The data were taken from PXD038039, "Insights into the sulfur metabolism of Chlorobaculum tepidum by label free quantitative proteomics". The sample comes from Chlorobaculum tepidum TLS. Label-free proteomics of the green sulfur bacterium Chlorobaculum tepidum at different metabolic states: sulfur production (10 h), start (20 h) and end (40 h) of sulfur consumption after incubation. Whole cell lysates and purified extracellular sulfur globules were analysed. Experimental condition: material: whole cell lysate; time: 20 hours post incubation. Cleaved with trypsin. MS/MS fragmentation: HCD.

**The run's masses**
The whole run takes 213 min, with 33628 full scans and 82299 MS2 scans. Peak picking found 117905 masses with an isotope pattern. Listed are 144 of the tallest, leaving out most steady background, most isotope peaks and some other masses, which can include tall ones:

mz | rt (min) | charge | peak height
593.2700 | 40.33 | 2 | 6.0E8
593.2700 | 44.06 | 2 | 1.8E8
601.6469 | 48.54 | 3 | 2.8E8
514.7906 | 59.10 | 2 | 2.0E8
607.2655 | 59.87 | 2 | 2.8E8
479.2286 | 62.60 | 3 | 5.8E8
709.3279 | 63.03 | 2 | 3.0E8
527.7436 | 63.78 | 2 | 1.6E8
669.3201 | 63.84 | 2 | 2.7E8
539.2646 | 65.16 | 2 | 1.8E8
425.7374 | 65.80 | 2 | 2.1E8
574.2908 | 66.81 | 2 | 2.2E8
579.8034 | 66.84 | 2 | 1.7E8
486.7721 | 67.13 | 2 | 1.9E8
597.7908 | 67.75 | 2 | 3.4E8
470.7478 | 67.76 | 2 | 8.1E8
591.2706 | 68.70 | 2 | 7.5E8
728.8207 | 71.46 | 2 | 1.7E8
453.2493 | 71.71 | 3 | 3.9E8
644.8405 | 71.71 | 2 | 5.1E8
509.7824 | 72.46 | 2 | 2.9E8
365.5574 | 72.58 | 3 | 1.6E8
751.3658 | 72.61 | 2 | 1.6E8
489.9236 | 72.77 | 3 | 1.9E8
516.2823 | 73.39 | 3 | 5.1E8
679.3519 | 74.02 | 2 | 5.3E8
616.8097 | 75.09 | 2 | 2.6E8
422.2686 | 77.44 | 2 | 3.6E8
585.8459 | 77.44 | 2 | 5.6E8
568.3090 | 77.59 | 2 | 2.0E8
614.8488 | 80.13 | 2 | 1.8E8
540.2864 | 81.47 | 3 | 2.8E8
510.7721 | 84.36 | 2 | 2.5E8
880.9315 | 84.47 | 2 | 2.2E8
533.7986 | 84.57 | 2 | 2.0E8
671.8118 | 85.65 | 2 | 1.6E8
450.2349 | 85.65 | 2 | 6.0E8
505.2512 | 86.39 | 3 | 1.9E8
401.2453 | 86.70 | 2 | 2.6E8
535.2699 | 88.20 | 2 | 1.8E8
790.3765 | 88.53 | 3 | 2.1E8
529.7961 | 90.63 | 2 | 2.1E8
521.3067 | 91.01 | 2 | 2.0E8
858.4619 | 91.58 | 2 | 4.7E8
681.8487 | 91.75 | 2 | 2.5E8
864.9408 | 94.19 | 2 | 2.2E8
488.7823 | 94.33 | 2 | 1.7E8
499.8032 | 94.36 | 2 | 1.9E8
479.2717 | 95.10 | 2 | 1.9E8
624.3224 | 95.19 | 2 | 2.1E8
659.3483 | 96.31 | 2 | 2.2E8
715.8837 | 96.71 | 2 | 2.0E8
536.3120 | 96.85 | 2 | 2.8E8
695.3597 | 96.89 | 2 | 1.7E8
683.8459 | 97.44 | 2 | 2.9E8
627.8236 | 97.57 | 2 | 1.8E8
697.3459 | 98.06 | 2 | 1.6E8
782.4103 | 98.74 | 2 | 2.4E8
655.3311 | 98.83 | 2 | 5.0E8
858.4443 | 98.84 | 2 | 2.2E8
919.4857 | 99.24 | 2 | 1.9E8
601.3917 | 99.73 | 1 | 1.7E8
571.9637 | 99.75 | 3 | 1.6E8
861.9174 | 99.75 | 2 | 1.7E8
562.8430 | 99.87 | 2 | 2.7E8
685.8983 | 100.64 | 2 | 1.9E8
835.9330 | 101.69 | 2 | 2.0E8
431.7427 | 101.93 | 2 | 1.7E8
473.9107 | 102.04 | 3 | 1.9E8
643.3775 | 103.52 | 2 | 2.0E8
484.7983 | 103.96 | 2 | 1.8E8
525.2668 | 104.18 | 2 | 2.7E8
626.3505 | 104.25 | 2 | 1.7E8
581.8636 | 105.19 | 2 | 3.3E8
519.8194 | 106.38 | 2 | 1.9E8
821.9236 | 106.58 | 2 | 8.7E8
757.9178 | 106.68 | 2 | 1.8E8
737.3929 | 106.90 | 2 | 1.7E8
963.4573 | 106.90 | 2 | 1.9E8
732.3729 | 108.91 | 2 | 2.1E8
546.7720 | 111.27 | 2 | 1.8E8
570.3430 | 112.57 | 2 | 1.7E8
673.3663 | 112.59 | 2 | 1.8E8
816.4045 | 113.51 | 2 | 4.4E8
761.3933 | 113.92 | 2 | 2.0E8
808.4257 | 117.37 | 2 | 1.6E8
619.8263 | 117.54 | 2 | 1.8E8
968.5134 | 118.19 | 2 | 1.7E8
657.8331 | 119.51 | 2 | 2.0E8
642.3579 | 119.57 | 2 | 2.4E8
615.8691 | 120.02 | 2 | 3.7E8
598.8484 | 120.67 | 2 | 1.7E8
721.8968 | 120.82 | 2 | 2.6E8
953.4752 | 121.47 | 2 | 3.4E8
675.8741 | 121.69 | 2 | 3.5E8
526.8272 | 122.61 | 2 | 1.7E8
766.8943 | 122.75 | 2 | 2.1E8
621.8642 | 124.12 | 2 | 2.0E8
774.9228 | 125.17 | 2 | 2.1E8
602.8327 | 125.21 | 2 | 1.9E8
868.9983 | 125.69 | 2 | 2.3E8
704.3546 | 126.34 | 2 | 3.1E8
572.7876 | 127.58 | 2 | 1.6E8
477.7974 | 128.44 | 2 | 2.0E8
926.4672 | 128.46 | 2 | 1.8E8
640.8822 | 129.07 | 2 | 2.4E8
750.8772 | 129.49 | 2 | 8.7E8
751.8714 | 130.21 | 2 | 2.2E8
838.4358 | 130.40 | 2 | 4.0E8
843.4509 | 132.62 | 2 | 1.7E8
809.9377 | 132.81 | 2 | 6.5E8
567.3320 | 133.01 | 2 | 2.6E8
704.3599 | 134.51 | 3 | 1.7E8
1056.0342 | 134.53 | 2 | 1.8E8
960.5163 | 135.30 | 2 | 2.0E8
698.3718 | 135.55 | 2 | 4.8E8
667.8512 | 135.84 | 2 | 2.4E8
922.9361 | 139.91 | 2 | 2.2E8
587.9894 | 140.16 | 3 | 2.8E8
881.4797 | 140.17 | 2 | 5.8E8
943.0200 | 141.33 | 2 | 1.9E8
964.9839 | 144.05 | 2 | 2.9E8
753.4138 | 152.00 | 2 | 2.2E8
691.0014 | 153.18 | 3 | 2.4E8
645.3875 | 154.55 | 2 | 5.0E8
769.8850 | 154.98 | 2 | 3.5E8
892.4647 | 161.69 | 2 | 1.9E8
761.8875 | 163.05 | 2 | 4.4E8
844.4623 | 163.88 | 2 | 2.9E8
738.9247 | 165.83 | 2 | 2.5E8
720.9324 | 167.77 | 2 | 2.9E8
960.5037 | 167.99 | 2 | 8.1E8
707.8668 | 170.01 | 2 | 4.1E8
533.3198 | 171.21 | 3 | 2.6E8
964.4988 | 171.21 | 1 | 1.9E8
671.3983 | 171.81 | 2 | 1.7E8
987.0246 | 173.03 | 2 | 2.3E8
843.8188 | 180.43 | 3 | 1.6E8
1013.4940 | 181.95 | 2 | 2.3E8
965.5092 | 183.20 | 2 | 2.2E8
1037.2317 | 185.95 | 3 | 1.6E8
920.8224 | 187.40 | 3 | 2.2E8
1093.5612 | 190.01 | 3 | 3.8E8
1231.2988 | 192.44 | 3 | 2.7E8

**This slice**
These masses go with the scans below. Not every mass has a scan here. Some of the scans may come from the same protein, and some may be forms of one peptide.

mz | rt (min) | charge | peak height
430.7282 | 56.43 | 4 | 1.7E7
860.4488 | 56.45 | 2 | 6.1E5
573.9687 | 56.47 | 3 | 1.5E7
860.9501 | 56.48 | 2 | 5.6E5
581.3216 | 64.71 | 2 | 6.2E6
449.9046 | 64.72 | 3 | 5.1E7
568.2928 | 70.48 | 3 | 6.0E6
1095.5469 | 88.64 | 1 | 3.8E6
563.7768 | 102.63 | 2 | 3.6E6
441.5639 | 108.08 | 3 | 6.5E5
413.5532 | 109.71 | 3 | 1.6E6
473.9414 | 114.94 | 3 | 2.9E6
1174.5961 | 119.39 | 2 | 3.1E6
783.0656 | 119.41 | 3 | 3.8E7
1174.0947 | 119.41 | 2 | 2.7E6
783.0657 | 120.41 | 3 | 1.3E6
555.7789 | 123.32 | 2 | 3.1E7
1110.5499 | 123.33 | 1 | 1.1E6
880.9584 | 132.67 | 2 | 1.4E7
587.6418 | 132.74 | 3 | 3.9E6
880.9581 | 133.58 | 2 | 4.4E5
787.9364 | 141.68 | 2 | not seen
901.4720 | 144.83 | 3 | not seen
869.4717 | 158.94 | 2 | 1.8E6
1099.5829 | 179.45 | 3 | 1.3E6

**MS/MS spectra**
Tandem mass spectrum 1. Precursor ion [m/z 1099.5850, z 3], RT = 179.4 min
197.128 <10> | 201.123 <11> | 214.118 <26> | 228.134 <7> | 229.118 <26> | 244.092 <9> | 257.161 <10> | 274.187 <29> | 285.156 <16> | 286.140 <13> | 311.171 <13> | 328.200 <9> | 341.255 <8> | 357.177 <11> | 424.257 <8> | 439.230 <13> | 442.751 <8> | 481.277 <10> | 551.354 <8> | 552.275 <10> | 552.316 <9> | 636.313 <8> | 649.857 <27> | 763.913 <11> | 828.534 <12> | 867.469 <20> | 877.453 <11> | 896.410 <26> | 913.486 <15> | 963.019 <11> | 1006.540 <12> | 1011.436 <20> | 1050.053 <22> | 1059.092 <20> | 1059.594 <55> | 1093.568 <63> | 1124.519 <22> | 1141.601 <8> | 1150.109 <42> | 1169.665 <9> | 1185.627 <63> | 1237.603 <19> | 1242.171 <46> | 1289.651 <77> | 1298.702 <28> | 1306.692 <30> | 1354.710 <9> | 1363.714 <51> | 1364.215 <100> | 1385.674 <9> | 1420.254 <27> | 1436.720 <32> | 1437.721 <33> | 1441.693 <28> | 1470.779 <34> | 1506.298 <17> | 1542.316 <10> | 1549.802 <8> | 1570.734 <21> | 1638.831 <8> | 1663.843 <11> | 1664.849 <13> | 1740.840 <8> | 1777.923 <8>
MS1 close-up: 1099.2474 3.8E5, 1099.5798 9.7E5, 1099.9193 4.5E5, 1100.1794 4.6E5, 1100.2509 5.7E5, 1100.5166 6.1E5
Likeliest peptide: GGVAATLNELALSSSVGIELDEATIPVREEVR selected as M+1, 99%
Fragment matches:
* 274.187 = y2
* 442.751 = y7²⁺
* 1169.665 = y10
* 1298.702 = y11
* 649.857 = y11²⁺
* 763.913 = y13²⁺
* 913.486 = y16²⁺
* 963.019 = y17²⁺
* 1006.540 = y18²⁺
* 1050.053 = y19²⁺
* 1093.568 = y20²⁺
* 1150.109 = y21²⁺
* 1185.627 = y22²⁺
* 1242.171 = y23²⁺
* 1306.692 = y24²⁺
* 1363.714 = y25²⁺
* 1420.254 = y26²⁺
* 1506.298 = y28²⁺
* 214.118 = b3
* 285.156 = b4
* 1470.779 = b16
* 257.161 = y2-NH3
* 867.469 = y7-NH3
* 1638.831 = y14-NH3
* 1141.601 = y21-NH3²⁺
* 439.230 = b6-H2O
* 552.316 = b7-H2O
* 197.128 = PV internal
* 201.123 = LS internal
* 228.134 = LN internal
* 229.118 = LD internal
* 244.092 = NE internal
* 357.177 = LNE internal
* 1364.215 = y25²⁺ isotope

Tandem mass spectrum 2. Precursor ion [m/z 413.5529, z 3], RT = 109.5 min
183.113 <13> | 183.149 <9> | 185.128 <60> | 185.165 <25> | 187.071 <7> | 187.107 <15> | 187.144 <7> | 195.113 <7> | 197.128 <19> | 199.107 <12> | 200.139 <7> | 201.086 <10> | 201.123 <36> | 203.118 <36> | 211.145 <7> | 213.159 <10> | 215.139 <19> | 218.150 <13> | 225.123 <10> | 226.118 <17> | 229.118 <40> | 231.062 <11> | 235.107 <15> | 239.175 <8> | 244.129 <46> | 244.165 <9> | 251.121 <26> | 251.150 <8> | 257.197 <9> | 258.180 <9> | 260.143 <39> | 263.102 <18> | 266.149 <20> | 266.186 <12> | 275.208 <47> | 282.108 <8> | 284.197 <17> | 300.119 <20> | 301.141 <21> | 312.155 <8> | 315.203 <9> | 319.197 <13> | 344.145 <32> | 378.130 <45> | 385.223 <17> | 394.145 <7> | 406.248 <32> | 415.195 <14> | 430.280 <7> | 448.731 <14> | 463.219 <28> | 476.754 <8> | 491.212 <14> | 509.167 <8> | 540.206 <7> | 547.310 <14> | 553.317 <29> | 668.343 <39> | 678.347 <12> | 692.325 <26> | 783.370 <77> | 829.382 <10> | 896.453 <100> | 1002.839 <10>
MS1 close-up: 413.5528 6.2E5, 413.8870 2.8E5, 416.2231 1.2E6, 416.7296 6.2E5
Likeliest peptide: VSGVLDDFMKK, 99%
Fragment matches:
* 275.208 = y2
* 406.248 = y3
* 553.317 = y4
* 668.343 = y5
* 783.370 = y6
* 896.453 = y7
* 448.731 = y7²⁺
* 187.107 = b2
* 244.129 = b3
* 257.197 = y2-H2O
* 258.180 = y2-NH3
* 195.113 = y3-NH3²⁺
* 226.118 = b3-H2O
* 344.145 = LDD internal
* 378.130 = DDF internal
* 394.145 = DFM internal
* 491.212 = LDDF internal
* 509.167 = DDFM internal

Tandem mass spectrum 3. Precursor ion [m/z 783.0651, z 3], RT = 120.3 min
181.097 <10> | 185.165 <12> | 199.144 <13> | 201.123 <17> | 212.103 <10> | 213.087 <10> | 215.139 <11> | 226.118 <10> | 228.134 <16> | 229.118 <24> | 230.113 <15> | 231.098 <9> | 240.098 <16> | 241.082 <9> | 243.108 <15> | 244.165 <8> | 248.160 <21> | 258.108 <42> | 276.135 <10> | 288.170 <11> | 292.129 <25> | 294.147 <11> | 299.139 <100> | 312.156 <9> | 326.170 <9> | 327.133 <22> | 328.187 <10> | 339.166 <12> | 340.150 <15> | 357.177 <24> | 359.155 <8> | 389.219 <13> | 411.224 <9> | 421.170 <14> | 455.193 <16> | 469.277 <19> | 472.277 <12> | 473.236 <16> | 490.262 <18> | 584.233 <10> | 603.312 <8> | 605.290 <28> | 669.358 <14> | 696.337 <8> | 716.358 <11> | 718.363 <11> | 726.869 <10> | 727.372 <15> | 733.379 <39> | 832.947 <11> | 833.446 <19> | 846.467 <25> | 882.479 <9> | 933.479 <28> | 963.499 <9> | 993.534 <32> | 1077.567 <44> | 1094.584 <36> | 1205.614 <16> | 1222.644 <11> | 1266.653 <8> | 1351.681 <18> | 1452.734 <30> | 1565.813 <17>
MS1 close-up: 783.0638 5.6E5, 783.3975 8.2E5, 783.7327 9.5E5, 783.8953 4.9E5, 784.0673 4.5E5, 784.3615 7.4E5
Likeliest peptide: YYQEVVLTEQTFIKDQNTK, 99%
Fragment matches:
* 248.160 = y2
* 490.262 = y4
* 605.290 = y5
* 733.379 = y6
* 846.467 = y7
* 993.534 = y8
* 1094.584 = y9
* 1222.644 = y10
* 1351.681 = y11
* 1452.734 = y12
* 726.869 = y12²⁺
* 1565.813 = y13
* 832.947 = y14²⁺
* 882.479 = y15²⁺
* 327.133 = b2
* 455.193 = b3
* 584.233 = b4
* 473.236 = y4-NH3
* 716.358 = y6-NH3
* 1077.567 = y9-NH3
* 1205.614 = y10-NH3
* 603.312 = y10-NH3²⁺
* 718.363 = y12-NH3²⁺
* 299.139 = a2
* 199.144 = VV internal
* 201.123 = EV-CO internal
* 212.103 = QT-H2O internal
* 213.087 = TE-H2O internal
* 215.139 = LT internal
* 229.118 = EV internal
* 230.113 = QT internal
* 231.098 = TE internal
* 240.098 = QE-H2O internal
* 243.108 = QN internal
* 258.108 = QE internal
* 292.129 = YQ internal
* 328.187 = EVV internal
* 339.166 = QEV-H2O internal
* 357.177 = QEV internal
* 359.155 = TEQ internal
* 421.170 = YQE internal
* 727.372 = y12²⁺ isotope
* 833.446 = y14²⁺ isotope

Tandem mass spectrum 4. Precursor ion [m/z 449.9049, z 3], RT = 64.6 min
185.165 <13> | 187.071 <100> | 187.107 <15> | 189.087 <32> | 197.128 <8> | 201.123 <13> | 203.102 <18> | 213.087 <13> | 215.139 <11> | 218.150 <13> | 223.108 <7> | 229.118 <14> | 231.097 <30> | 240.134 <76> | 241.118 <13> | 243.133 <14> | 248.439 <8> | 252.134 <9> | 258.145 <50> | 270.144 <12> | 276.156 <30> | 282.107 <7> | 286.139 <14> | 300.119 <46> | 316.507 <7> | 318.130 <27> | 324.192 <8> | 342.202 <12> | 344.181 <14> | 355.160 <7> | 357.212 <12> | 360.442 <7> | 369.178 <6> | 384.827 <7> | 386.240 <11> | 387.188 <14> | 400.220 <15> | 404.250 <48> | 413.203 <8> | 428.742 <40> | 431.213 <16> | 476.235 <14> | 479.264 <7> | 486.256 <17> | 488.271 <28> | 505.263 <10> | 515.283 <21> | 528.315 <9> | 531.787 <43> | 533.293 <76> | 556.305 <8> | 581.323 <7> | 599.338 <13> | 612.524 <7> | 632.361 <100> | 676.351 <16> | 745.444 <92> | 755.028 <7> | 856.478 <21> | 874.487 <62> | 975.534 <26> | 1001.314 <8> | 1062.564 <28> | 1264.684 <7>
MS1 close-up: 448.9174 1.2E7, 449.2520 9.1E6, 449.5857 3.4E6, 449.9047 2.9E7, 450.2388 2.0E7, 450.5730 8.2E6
Likeliest peptide: DAVSTELVEKEK, 99%
Fragment matches:
* 276.156 = y2
* 404.250 = y3
* 533.293 = y4
* 632.361 = y5
* 745.444 = y6
* 874.487 = y7
* 975.534 = y8
* 488.271 = y8²⁺
* 1062.564 = y9
* 531.787 = y9²⁺
* 581.323 = y10²⁺
* 187.071 = b2
* 286.139 = b3
* 386.240 = y3-H2O
* 515.283 = y4-H2O
* 856.478 = y7-H2O
* 428.742 = y7-H2O²⁺
* 479.264 = y8-H2O²⁺
* 355.160 = b4-H2O
* 258.145 = a3
* 187.107 = VS internal
* 189.087 = ST internal
* 201.123 = VE-CO internal
* 203.102 = TE-CO internal
* 213.087 = TE-H2O internal
* 215.139 = EL-CO internal
* 229.118 = VE internal
* 231.097 = TE internal
* 243.133 = EL internal
* 300.119 = STE-H2O internal
* 318.130 = STE internal
* 324.192 = ELV-H2O internal
* 342.202 = ELV internal
* 344.181 = TEL internal
* 357.212 = VEK internal
* 369.178 = EKE-H2O internal
* 387.188 = EKE internal
* 431.213 = STEL internal
* 486.256 = VEKE internal

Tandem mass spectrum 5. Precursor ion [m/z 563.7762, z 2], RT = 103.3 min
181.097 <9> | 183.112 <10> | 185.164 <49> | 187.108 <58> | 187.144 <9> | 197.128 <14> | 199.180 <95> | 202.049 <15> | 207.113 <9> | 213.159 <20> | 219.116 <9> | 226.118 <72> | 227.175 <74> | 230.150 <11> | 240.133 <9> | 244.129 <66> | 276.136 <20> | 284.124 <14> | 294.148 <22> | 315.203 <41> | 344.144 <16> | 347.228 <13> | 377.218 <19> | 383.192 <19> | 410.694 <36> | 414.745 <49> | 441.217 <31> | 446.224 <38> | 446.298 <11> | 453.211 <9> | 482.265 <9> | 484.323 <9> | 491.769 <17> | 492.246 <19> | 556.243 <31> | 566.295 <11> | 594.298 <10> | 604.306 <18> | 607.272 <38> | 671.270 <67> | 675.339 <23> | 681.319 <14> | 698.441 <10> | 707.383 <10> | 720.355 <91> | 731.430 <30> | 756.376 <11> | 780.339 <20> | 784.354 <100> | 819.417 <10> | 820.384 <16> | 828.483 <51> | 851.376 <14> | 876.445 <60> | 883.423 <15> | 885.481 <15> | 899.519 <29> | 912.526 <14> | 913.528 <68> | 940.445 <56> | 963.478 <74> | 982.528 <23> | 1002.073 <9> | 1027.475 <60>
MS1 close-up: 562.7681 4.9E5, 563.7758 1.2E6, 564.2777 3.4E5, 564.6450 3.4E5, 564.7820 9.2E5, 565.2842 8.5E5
Compared with scan 2, the neutral mass is about 112.10 Da lighter. Recurring here: scan 2's b2 and b3. Moved by the same mass: that scan's y3 to 294.148 (y2 here), y4 to 441.217 (y3 here), y5 to 556.243 (y4 here), y6 to 671.270 (y5 here), y7 to 784.354 (y6 here).
Likeliest peptide: VSGVLDDFM(ox)K, 99%
Fragment matches:
* 294.148 = y2
* 441.217 = y3
* 556.243 = y4
* 671.270 = y5
* 784.354 = y6
* 883.423 = y7
* 940.445 = y8
* 1027.475 = y9
* 187.108 = b2
* 244.129 = b3
* 230.150 = y2-CH4SO
* 276.136 = y2-H2O
* 377.218 = y3-CH4SO
* 492.246 = y4-CH4SO
* 607.272 = y5-CH4SO
* 720.355 = y6-CH4SO
* 876.445 = y8-CH4SO
* 963.478 = y9-CH4SO
* 226.118 = b3-H2O
* 344.144 = LDD internal
Probably mixed in: LLAPGEVVTVK, charge 2, m/z 563.35; its peaks: b2 227.175, y3 347.228, y4 446.298, y7 731.430, y8 828.483, y9 899.519

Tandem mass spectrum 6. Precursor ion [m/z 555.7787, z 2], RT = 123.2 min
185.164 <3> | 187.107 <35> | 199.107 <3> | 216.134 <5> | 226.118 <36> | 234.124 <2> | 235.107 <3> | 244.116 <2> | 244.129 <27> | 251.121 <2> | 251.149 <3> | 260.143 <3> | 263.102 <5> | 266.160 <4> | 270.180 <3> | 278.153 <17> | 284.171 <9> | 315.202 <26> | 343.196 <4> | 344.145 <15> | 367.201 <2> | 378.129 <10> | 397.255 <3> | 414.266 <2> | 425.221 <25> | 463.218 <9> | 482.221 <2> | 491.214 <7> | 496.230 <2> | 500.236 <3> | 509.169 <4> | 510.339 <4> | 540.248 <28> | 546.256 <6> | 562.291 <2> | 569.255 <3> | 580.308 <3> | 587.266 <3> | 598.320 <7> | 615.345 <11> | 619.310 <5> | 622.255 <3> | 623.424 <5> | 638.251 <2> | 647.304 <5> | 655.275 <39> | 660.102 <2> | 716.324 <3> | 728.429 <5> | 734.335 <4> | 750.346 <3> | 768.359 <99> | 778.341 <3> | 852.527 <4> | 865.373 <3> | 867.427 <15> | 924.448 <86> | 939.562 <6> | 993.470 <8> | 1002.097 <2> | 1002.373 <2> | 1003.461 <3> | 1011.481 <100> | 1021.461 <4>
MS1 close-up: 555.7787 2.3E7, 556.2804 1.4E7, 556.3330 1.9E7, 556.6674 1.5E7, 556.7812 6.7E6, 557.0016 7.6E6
Against scan 5, the neutral mass is about 16.00 Da lighter. Recurring here: scan 5's b2 and b3. Moved by the same mass: that scan's y2 to 278.153, y3 to 425.221, y4 to 540.248, y5 to 655.275, y6 to 768.359.
Likeliest peptide: VSGVLDDFMK, 99%
Fragment matches:
* 278.153 = y2
* 425.221 = y3
* 540.248 = y4
* 655.275 = y5
* 768.359 = y6
* 867.427 = y7
* 924.448 = y8
* 1011.481 = y9
* 187.107 = b2
* 244.129 = b3
* 343.196 = b4
* 260.143 = y2-H2O
* 638.251 = y5-NH3
* 750.346 = y6-H2O
* 993.470 = y9-H2O
* 226.118 = b3-H2O
* 216.134 = a3
* 315.202 = a4
* 235.107 = DF-CO internal
* 263.102 = DF internal
* 270.180 = GVL internal
* 344.145 = LDD internal
* 378.129 = DDF internal
* 491.214 = LDDF internal
* 509.169 = DDFM internal
Probably mixed in: KATLSNLSTQLLIHK, charge 3, m/z 556.33; its peaks: y2 284.171, y3 397.255, y4 510.339, b6 615.345, y5 623.424, b7 728.429, y7 852.527, y8 939.562

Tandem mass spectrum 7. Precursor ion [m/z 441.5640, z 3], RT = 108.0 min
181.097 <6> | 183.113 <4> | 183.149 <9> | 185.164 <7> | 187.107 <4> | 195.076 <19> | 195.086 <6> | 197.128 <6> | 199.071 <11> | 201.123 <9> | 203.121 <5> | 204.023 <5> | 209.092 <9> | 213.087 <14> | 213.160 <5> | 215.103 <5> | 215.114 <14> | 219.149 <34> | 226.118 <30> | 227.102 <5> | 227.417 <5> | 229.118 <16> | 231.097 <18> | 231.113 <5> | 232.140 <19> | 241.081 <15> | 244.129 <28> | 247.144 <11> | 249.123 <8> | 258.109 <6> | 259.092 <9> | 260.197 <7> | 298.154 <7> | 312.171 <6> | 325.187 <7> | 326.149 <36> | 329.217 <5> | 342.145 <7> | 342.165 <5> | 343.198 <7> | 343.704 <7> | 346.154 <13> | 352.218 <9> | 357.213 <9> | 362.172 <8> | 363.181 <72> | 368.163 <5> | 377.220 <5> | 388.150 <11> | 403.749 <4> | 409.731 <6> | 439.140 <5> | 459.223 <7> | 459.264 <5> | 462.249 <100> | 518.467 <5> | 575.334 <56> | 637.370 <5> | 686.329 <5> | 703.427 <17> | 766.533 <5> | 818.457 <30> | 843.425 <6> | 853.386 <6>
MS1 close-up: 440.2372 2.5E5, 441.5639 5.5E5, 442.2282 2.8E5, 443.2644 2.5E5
Likeliest peptide: EEFVDKIVMGR, 99%
Fragment matches:
* 232.140 = y2
* 363.181 = y3
* 462.249 = y4
* 575.334 = y5
* 703.427 = y6
* 352.218 = y6²⁺
* 818.457 = y7
* 409.731 = y7²⁺
* 459.264 = y8²⁺
* 259.092 = b2
* 215.114 = y2-NH3
* 346.154 = y3-NH3
* 343.704 = y6-NH3²⁺
* 241.081 = b2-H2O
* 388.150 = b3-H2O
* 843.425 = b7-H2O
* 231.097 = a2
* 185.164 = IV-CO internal
* 187.107 = VD-CO internal
* 213.160 = IV internal
* 215.103 = VD internal
* 219.149 = FV-CO internal
* 244.129 = DK internal
* 247.144 = FV internal
* 343.198 = VDK internal
* 357.213 = DKI internal
* 362.172 = FVD internal

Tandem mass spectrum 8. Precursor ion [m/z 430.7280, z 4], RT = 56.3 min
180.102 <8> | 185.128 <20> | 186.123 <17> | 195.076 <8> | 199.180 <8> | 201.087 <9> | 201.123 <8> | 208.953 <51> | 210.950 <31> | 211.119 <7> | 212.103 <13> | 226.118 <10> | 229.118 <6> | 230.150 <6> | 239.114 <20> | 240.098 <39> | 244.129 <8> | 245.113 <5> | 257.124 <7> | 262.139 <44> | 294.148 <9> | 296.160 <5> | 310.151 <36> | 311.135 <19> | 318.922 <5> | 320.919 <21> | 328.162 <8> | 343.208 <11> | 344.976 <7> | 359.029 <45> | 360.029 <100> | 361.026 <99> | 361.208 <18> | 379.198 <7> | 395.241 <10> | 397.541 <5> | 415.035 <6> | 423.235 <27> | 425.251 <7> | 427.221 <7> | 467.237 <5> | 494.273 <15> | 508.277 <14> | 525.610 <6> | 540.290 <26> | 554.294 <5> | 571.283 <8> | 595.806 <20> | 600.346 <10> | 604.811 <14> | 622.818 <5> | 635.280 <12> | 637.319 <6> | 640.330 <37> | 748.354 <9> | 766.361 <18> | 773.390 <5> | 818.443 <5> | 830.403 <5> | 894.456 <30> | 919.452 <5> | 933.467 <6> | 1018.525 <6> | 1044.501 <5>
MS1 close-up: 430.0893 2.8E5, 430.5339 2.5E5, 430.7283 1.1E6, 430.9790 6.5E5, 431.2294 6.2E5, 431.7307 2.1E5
Likeliest peptide: QQALAEGKKEEFVDK, 99%
Fragment matches:
* 262.139 = y2
* 361.208 = y3
* 508.277 = y4
* 637.319 = y5
* 766.361 = y6
* 894.456 = y7
* 540.290 = y9²⁺
* 604.811 = y10²⁺
* 640.330 = y11²⁺
* 427.221 = y11³⁺
* 257.124 = b2
* 328.162 = b3
* 244.129 = y2-H2O
* 245.113 = y2-NH3
* 748.354 = y6-H2O
* 595.806 = y10-H2O²⁺
* 239.114 = b2-H2O
* 240.098 = b2-NH3
* 310.151 = b3-H2O
* 311.135 = b3-NH3
* 423.235 = b4-H2O
* 494.273 = b5-H2O
* 185.128 = AL internal
* 186.123 = GK internal
* 201.087 = AE internal

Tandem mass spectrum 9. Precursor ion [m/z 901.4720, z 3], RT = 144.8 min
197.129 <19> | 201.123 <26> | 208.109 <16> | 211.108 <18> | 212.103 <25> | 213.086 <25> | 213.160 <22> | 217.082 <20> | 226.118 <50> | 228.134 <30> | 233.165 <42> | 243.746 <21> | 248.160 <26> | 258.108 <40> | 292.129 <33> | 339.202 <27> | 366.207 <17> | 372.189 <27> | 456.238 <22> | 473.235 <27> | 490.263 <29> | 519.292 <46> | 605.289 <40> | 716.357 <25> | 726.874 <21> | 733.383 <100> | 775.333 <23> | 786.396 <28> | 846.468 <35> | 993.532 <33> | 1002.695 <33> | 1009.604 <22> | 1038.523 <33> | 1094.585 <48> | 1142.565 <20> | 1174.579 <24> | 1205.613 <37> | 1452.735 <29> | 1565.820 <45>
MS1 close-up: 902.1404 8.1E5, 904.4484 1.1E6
Against scan 3, the neutral mass is about 355.22 Da heavier. Recurring here: scan 3's y5, y6, y7, y8, y9, y12, y12²⁺ and y13.
Likeliest peptide: LNKYYQEVVLTEQTFIKDQNTK, 99%
Fragment matches:
* 248.160 = y2
* 490.263 = y4
* 605.289 = y5
* 733.383 = y6
* 846.468 = y7
* 993.532 = y8
* 1094.585 = y9
* 1452.735 = y12
* 726.874 = y12²⁺
* 1565.820 = y13
* 228.134 = b2
* 519.292 = b4
* 1038.523 = b8
* 473.235 = y4-NH3
* 716.357 = y6-NH3
* 1205.613 = y10-NH3
* 211.108 = b2-NH3
* 339.202 = b3-NH3
* 213.160 = VL internal
* 258.108 = QE internal
* 292.129 = YQ internal
* 372.189 = KDQ internal

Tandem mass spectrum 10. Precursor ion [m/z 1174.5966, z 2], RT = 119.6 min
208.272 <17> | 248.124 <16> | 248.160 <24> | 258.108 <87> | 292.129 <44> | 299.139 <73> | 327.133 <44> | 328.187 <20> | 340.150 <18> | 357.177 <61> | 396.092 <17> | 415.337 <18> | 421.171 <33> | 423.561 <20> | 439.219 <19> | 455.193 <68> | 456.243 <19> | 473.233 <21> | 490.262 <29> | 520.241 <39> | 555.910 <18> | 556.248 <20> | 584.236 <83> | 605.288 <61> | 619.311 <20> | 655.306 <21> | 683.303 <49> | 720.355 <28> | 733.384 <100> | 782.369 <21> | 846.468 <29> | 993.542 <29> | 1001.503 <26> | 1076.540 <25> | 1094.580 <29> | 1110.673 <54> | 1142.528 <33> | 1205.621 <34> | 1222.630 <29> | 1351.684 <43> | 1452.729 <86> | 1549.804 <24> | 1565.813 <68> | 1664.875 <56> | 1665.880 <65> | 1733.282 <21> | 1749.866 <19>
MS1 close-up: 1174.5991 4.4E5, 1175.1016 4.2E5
Likeliest peptide: YYQEVVLTEQTFIKDQNTK selected as M+1, 99%
Fragment matches:
* 248.160 = y2
* 490.262 = y4
* 605.288 = y5
* 733.384 = y6
* 846.468 = y7
* 993.542 = y8
* 1094.580 = y9
* 1222.630 = y10
* 1351.684 = y11
* 1452.729 = y12
* 1565.813 = y13
* 1664.875 = y14
* 327.133 = b2
* 455.193 = b3
* 584.236 = b4
* 683.303 = b5
* 782.369 = b6
* 473.233 = y4-NH3
* 1205.621 = y10-NH3
* 299.139 = a2
* 655.306 = a5
* 258.108 = QE internal
* 292.129 = YQ internal
* 328.187 = EVV internal
* 357.177 = QEV internal
* 421.171 = YQE internal
* 456.243 = QEVV internal
* 520.241 = YQEV internal
* 1665.880 = y14 isotope

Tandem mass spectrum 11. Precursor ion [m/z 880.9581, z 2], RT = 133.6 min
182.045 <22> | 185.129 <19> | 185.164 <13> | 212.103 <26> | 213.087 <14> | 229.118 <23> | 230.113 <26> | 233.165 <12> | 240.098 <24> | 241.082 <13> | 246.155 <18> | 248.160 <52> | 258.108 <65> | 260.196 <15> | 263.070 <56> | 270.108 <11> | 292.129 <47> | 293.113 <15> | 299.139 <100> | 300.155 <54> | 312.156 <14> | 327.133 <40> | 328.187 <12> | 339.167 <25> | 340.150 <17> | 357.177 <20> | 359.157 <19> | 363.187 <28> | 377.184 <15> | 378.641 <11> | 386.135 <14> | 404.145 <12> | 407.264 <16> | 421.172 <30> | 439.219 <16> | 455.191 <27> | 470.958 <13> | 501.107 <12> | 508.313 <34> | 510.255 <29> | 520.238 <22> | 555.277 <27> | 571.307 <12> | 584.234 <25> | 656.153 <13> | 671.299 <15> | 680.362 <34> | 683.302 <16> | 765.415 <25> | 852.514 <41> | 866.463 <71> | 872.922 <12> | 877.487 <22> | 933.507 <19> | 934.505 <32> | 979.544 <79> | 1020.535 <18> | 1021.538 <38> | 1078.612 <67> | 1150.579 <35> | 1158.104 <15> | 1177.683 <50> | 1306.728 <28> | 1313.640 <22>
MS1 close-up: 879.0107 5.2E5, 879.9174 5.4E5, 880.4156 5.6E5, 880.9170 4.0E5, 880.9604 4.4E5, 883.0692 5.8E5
Relative to scan 3, this peptide measures about 586.27 Da lighter. The peaks in common include scan 3's b2, b3 and b4. Shifted by that mass: that scan's y7 to 260.196 (y2 here), y8 to 407.264 (y3 here), y9 to 508.313 (y4 here), y11 to 765.415 (y6 here), y12 to 866.463 (y7 here).
Likeliest peptide: YYQEVVLTEQTFIK, 99%
Fragment matches:
* 260.196 = y2
* 407.264 = y3
* 508.313 = y4
* 765.415 = y6
* 866.463 = y7
* 979.544 = y8
* 1078.612 = y9
* 1177.683 = y10
* 1306.728 = y11
* 327.133 = b2
* 455.191 = b3
* 584.234 = b4
* 683.302 = b5
* 299.139 = a2
* 328.187 = EVV internal
* 339.167 = QEV-H2O internal
* 357.177 = QEV internal
* 359.157 = TEQ internal
* 377.184 = QTF internal
* 421.172 = YQE internal
* 520.238 = YQEV internal
Probably mixed in: ALDM(ox)YESGPVGLFDTK, charge 2, m/z 879.92; its peaks: b2 185.129, y2 248.160, b3 300.155, y3 363.187, y4 510.255, y6 680.362, y9 933.507, y10 1020.535

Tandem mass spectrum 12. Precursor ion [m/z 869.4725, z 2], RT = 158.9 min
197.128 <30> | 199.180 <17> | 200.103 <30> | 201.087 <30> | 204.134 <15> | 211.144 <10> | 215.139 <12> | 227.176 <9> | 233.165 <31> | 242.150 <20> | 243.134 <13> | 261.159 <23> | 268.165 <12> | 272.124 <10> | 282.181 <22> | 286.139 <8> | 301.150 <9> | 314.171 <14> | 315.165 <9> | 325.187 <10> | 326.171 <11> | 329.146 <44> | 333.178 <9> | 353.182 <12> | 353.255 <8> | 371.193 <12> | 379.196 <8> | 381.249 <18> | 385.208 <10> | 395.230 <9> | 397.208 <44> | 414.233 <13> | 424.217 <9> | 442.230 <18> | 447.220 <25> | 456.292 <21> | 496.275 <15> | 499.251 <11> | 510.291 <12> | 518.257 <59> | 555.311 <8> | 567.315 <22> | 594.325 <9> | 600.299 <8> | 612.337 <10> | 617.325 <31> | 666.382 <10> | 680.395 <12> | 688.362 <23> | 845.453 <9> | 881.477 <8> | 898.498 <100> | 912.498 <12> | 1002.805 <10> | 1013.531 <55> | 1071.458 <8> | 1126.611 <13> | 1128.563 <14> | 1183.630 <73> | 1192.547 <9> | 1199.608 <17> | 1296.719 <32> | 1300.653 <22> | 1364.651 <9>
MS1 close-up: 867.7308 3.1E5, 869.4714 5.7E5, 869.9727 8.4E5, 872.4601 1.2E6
Likeliest peptide: GAAELLGIDPLAVANEGK, 99%
Fragment matches:
* 204.134 = y2
* 333.178 = y3
* 447.220 = y4
* 518.257 = y5
* 617.325 = y6
* 688.362 = y7
* 898.498 = y9
* 1013.531 = y10
* 1126.611 = y11
* 1183.630 = y12
* 1296.719 = y13
* 200.103 = b3
* 329.146 = b4
* 442.230 = b5
* 555.311 = b6
* 612.337 = b7
* 315.165 = y3-H2O
* 600.299 = y6-NH3
* 881.477 = y9-NH3
* 424.217 = b5-H2O
* 594.325 = b7-H2O
* 301.150 = a4
* 414.233 = a5
* 199.180 = LL-CO internal
* 201.087 = AE internal
* 211.144 = PL internal
* 215.139 = EL-CO internal
* 227.176 = LL internal
* 242.150 = AVA internal
* 243.134 = EL internal
* 272.124 = AAE internal
* 282.181 = PLA internal
* 286.139 = GID internal
* 314.171 = AEL internal
* 326.171 = IDP internal
* 381.249 = PLAV internal
* 385.208 = AAEL internal
* 397.208 = DPLA internal

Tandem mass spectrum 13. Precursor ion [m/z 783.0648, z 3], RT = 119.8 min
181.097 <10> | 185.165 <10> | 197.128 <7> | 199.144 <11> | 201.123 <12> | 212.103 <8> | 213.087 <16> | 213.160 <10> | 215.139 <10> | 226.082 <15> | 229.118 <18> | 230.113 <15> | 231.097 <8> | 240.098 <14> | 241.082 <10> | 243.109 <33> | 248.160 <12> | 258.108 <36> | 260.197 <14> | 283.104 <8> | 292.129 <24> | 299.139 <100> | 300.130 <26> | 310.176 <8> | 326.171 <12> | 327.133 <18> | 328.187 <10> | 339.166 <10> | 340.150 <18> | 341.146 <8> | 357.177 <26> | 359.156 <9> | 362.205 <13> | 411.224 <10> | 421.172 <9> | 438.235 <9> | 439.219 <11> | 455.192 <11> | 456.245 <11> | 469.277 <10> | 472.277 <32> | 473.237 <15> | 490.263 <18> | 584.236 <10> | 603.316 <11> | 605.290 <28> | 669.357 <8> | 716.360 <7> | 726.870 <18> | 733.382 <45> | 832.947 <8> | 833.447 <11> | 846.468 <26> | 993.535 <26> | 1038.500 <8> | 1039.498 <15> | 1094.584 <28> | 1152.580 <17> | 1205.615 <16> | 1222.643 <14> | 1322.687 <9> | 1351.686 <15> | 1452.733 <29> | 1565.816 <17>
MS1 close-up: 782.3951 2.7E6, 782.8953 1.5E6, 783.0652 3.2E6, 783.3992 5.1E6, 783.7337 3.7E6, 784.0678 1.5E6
Same precursor as scan 3. Shared peaks include scan 3's y8, y9, y10, y11, y12, y12²⁺, y13 and y14²⁺.
Likeliest peptide: YYQEVVLTEQTFIKDQNTK, 99%
Fragment matches:
* 248.160 = y2
* 362.205 = y3
* 490.263 = y4
* 605.290 = y5
* 733.382 = y6
* 846.468 = y7
* 993.535 = y8
* 1094.584 = y9
* 1222.643 = y10
* 1351.686 = y11
* 1452.733 = y12
* 726.870 = y12²⁺
* 1565.816 = y13
* 832.947 = y14²⁺
* 327.133 = b2
* 455.192 = b3
* 584.236 = b4
* 473.237 = y4-NH3
* 716.360 = y6-NH3
* 1205.615 = y10-NH3
* 603.316 = y10-NH3²⁺
* 299.139 = a2
* 185.165 = VL-CO internal
* 197.128 = LT-H2O internal
* 199.144 = VV internal
* 201.123 = EV-CO internal
* 212.103 = QT-H2O internal
* 213.087 = TE-H2O internal
* 213.160 = VL internal
* 215.139 = LT internal
* 229.118 = EV internal
* 230.113 = QT internal
* 231.097 = TE internal
* 240.098 = QE-H2O internal
* 243.109 = QN internal
* 258.108 = QE internal
* 292.129 = YQ internal
* 310.176 = EVV-H2O internal
* 328.187 = EVV internal
* 339.166 = QEV-H2O internal
* 341.146 = TEQ-H2O internal
* 357.177 = QEV internal
* 359.156 = TEQ internal
* 421.172 = YQE internal
* 456.245 = QEVV internal
* 833.447 = y14²⁺ isotope

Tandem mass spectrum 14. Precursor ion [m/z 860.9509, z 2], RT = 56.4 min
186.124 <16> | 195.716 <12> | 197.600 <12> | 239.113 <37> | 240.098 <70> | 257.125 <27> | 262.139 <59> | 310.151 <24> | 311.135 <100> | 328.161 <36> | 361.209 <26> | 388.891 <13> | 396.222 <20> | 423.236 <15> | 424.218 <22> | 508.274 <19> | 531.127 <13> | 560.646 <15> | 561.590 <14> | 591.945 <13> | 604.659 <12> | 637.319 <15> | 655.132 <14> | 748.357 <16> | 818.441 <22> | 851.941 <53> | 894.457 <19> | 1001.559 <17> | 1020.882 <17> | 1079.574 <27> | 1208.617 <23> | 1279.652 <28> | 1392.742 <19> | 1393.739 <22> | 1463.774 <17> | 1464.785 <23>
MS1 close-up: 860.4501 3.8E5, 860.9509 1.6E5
Likeliest peptide: QQALAEGKKEEFVDK selected as M+1, 99%
Fragment matches:
* 262.139 = y2
* 361.209 = y3
* 508.274 = y4
* 637.319 = y5
* 894.457 = y7
* 1079.574 = y9
* 1208.617 = y10
* 1279.652 = y11
* 1392.742 = y12
* 1463.774 = y13
* 257.125 = b2
* 328.161 = b3
* 748.357 = y6-H2O
* 239.113 = b2-H2O
* 240.098 = b2-NH3
* 310.151 = b3-H2O
* 311.135 = b3-NH3
* 423.236 = b4-H2O
* 424.218 = b4-NH3
* 851.941 = prec-NH3²⁺
* 186.124 = GK internal
* 1393.739 = y12 isotope
* 1464.785 = y13 isotope

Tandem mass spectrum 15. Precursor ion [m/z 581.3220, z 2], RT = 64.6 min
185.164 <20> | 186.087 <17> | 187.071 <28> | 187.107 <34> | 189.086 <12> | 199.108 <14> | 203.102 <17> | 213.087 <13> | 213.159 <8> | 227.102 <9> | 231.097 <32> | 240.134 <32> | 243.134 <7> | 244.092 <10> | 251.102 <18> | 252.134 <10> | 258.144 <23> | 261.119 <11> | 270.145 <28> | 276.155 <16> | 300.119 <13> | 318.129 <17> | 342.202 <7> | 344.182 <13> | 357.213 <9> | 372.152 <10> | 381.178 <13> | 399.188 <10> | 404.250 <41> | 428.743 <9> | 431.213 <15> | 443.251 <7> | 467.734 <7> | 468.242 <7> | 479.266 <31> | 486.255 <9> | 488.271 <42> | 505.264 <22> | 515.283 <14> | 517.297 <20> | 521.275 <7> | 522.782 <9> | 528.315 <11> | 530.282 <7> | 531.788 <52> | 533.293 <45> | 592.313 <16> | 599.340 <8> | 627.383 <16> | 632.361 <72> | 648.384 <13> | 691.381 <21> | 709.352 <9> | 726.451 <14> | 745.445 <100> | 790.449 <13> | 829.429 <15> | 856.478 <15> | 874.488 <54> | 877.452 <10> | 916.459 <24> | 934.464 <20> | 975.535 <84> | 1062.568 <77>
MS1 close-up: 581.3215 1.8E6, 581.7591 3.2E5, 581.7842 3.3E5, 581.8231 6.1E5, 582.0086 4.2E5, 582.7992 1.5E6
Against scan 4, the neutral mass is about 186.06 Da lighter. The two peak together, so the shorter may have broken off the longer in the ion source. Recurring here: that scan's y4, y5, y6, y7, y8, y8²⁺, y9 and y9²⁺.
Likeliest peptide: VSTELVEKEK, 99%
Fragment matches:
* 276.155 = y2
* 404.250 = y3
* 533.293 = y4
* 632.361 = y5
* 745.445 = y6
* 874.488 = y7
* 975.535 = y8
* 488.271 = y8²⁺
* 1062.568 = y9
* 531.788 = y9²⁺
* 187.107 = b2
* 530.282 = b5
* 258.144 = y2-H2O
* 515.283 = y4-H2O
* 856.478 = y7-H2O
* 428.743 = y7-H2O²⁺
* 479.266 = y8-H2O²⁺
* 522.782 = y9-H2O²⁺
* 270.145 = b3-H2O
* 399.188 = b4-H2O
* 185.164 = LV-CO internal
* 189.086 = ST internal
* 203.102 = TE-CO internal
* 213.087 = TE-H2O internal
* 213.159 = LV internal
* 231.097 = TE internal
* 243.134 = EL internal
* 300.119 = STE-H2O internal
* 318.129 = STE internal
* 342.202 = ELV internal
* 344.182 = TEL internal
* 357.213 = VEK internal
* 431.213 = STEL internal
* 443.251 = TELV internal
* 486.255 = VEKE internal

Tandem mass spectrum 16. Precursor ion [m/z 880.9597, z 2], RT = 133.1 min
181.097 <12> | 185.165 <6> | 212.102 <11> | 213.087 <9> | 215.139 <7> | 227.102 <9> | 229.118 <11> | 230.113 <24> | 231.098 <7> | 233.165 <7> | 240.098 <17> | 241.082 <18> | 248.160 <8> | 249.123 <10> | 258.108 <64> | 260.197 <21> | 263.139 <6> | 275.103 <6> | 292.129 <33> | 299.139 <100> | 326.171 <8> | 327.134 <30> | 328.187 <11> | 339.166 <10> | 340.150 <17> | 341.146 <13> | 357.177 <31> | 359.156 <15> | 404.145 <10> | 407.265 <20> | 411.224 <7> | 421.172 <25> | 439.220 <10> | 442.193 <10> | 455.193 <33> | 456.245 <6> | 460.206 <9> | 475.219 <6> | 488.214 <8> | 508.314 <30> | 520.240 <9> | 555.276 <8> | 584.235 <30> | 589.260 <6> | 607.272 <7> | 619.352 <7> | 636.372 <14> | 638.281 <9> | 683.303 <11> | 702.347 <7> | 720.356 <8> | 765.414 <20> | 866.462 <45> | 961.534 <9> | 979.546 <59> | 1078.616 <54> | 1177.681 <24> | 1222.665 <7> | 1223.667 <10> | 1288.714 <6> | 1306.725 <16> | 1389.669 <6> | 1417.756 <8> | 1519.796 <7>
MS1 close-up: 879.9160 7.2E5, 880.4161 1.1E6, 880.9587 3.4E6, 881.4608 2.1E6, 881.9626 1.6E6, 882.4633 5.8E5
The same precursor as scan 11. Shared peaks include that scan's y3, y4, y6, y7, y8, y9, y10 and y11.
Likeliest peptide: YYQEVVLTEQTFIK, 99%
Fragment matches:
* 260.197 = y2
* 407.265 = y3
* 508.314 = y4
* 636.372 = y5
* 765.414 = y6
* 866.462 = y7
* 979.546 = y8
* 1078.616 = y9
* 1177.681 = y10
* 1306.725 = y11
* 327.134 = b2
* 455.193 = b3
* 584.235 = b4
* 683.303 = b5
* 961.534 = y8-H2O
* 1288.714 = y11-H2O
* 1417.756 = y12-NH3
* 299.139 = a2
* 212.102 = QT-H2O internal
* 213.087 = TE-H2O internal
* 215.139 = LT internal
* 229.118 = EV internal
* 230.113 = QT internal
* 231.098 = TE internal
* 240.098 = QE-H2O internal
* 249.123 = TF internal
* 258.108 = QE internal
* 292.129 = YQ internal
* 328.187 = EVV internal
* 339.166 = QEV-H2O internal
* 341.146 = TEQ-H2O internal
* 357.177 = QEV internal
* 359.156 = TEQ internal
* 421.172 = YQE internal
* 456.245 = QEVV internal
* 460.206 = TEQT internal
* 520.240 = YQEV internal

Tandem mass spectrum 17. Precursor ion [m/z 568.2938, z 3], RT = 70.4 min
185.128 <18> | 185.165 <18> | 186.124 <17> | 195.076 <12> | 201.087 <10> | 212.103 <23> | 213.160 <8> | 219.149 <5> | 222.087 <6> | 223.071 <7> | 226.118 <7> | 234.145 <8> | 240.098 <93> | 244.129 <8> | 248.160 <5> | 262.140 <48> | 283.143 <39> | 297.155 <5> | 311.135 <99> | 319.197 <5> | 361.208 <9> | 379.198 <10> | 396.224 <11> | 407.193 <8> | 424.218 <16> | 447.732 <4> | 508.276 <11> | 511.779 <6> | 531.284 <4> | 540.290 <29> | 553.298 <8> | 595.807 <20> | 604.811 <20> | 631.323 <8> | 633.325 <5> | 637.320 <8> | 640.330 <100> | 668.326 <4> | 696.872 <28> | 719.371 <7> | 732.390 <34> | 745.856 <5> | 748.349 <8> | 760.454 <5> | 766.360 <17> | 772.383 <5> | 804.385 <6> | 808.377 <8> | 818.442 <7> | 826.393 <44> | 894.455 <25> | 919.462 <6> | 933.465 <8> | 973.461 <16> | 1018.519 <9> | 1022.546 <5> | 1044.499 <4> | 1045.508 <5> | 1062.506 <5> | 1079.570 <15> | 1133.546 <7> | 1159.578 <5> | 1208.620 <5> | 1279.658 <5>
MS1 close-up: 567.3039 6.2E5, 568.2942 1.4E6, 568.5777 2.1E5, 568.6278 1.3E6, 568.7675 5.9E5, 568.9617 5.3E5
Relative to scan 8, this peptide measures about 17.02 Da lighter. Recurring here: scan 8's y3, y4, y5, y6, y7, y9²⁺, y10²⁺ and y11²⁺. Moved by the same mass: that scan's b2 to 240.098, b3 to 311.135.
Likeliest peptide: (pyro)-QQALAEGKKEEFVDK, 99%
Fragment matches:
* 262.140 = y2
* 361.208 = y3
* 508.276 = y4
* 637.320 = y5
* 766.360 = y6
* 894.455 = y7
* 447.732 = y7²⁺
* 1022.546 = y8
* 511.779 = y8²⁺
* 1079.570 = y9
* 540.290 = y9²⁺
* 1208.620 = y10
* 604.811 = y10²⁺
* 1279.658 = y11
* 640.330 = y11²⁺
* 696.872 = y12²⁺
* 732.390 = y13²⁺
* 240.098 = b2
* 311.135 = b3
* 424.218 = b4
* 244.129 = y2-H2O
* 748.349 = y6-H2O
* 531.284 = y9-H2O²⁺
* 595.807 = y10-H2O²⁺
* 631.323 = y11-H2O²⁺
* 222.087 = b2-H2O
* 223.071 = b2-NH3
* 407.193 = b4-NH3
* 212.103 = a2
* 283.143 = a3
* 396.224 = a4
* 185.128 = AL internal
* 186.124 = GK internal
* 201.087 = AE internal
Probably mixed in: YFGTDYAATK, charge 2, m/z 568.77; its peaks: y2 248.160, y3 319.197, y5 553.298, y6 668.326, y8 826.393, y9 973.461

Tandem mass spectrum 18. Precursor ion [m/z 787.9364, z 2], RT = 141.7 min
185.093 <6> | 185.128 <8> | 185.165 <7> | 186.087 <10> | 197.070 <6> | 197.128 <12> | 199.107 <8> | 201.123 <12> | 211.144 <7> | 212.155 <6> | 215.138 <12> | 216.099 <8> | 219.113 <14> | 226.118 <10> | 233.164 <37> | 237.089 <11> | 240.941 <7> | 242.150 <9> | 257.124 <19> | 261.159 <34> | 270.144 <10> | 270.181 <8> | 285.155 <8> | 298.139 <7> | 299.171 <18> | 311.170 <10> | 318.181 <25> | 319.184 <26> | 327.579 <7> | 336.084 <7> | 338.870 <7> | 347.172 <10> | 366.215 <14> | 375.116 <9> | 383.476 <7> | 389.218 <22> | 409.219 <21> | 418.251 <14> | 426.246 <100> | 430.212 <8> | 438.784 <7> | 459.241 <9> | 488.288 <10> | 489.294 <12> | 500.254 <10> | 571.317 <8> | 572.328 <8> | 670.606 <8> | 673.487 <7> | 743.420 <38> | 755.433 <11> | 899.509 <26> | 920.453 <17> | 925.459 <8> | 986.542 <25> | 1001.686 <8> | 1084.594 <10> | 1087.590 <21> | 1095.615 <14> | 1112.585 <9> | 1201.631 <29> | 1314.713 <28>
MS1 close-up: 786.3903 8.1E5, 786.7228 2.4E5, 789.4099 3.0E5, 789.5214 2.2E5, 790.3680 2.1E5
Likeliest peptide: IFINTSGVGFIPPGR, 99%
Fragment matches:
* 426.246 = y4
* 743.420 = y7
* 899.509 = y9
* 986.542 = y10
* 1087.590 = y11
* 1201.631 = y12
* 1314.713 = y13
* 261.159 = b2
* 488.288 = b4
* 409.219 = y4-NH3
* 233.164 = a2
* 211.144 = IP internal
* 216.099 = NT internal
* 318.181 = GFI internal

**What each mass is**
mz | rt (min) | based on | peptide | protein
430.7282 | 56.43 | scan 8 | QQALAEGKKEEFVDK | tsf
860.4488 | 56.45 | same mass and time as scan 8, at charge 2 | QQALAEGKKEEFVDK | tsf
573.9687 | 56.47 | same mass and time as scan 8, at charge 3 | QQALAEGKKEEFVDK | tsf
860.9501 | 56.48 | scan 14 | QQALAEGKKEEFVDK selected as M+1 | tsf
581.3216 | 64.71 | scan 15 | VSTELVEKEK | tsf
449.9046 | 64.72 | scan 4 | DAVSTELVEKEK | tsf
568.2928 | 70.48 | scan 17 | (pyro)-QQALAEGKKEEFVDK | tsf
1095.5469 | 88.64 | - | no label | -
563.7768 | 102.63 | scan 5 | VSGVLDDFM(ox)K | tsf
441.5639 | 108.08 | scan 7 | EEFVDKIVMGR | tsf
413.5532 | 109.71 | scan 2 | VSGVLDDFMKK | tsf
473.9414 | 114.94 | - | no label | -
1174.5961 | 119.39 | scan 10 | YYQEVVLTEQTFIKDQNTK selected as M+1 | tsf
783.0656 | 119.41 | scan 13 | YYQEVVLTEQTFIKDQNTK | tsf
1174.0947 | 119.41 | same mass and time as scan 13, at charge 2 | YYQEVVLTEQTFIKDQNTK | tsf
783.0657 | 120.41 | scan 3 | YYQEVVLTEQTFIKDQNTK | tsf
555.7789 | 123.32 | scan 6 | VSGVLDDFMK | tsf
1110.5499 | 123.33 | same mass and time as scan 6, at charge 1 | VSGVLDDFMK | tsf
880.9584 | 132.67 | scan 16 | YYQEVVLTEQTFIK | tsf
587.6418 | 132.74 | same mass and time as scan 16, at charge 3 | YYQEVVLTEQTFIK | tsf
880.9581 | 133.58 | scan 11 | YYQEVVLTEQTFIK | tsf
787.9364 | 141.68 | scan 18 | IFINTSGVGFIPPGR | hypE
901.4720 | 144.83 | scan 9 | LNKYYQEVVLTEQTFIKDQNTK | tsf
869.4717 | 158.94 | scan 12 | GAAELLGIDPLAVANEGK | hypE
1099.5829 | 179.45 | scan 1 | GGVAATLNELALSSSVGIELDEATIPVREEVR selected as M+1 | hypE

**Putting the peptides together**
- Scans 1, 12 and 18: 3 peptides of Hydrogenase expression/formation protein HypE (hypE, Q8KBJ5). These scans cover residues 151-165 and 234-283 of its 347 residues.
- Scans 2, 3, 4, 5, 6, 7, 8, 9, 10, 11, 13, 14, 15, 16 and 17: 9 peptides of Elongation factor Ts (tsf, Q8KBK7). These scans cover residues 203-214 and 219-271 of its 288 residues.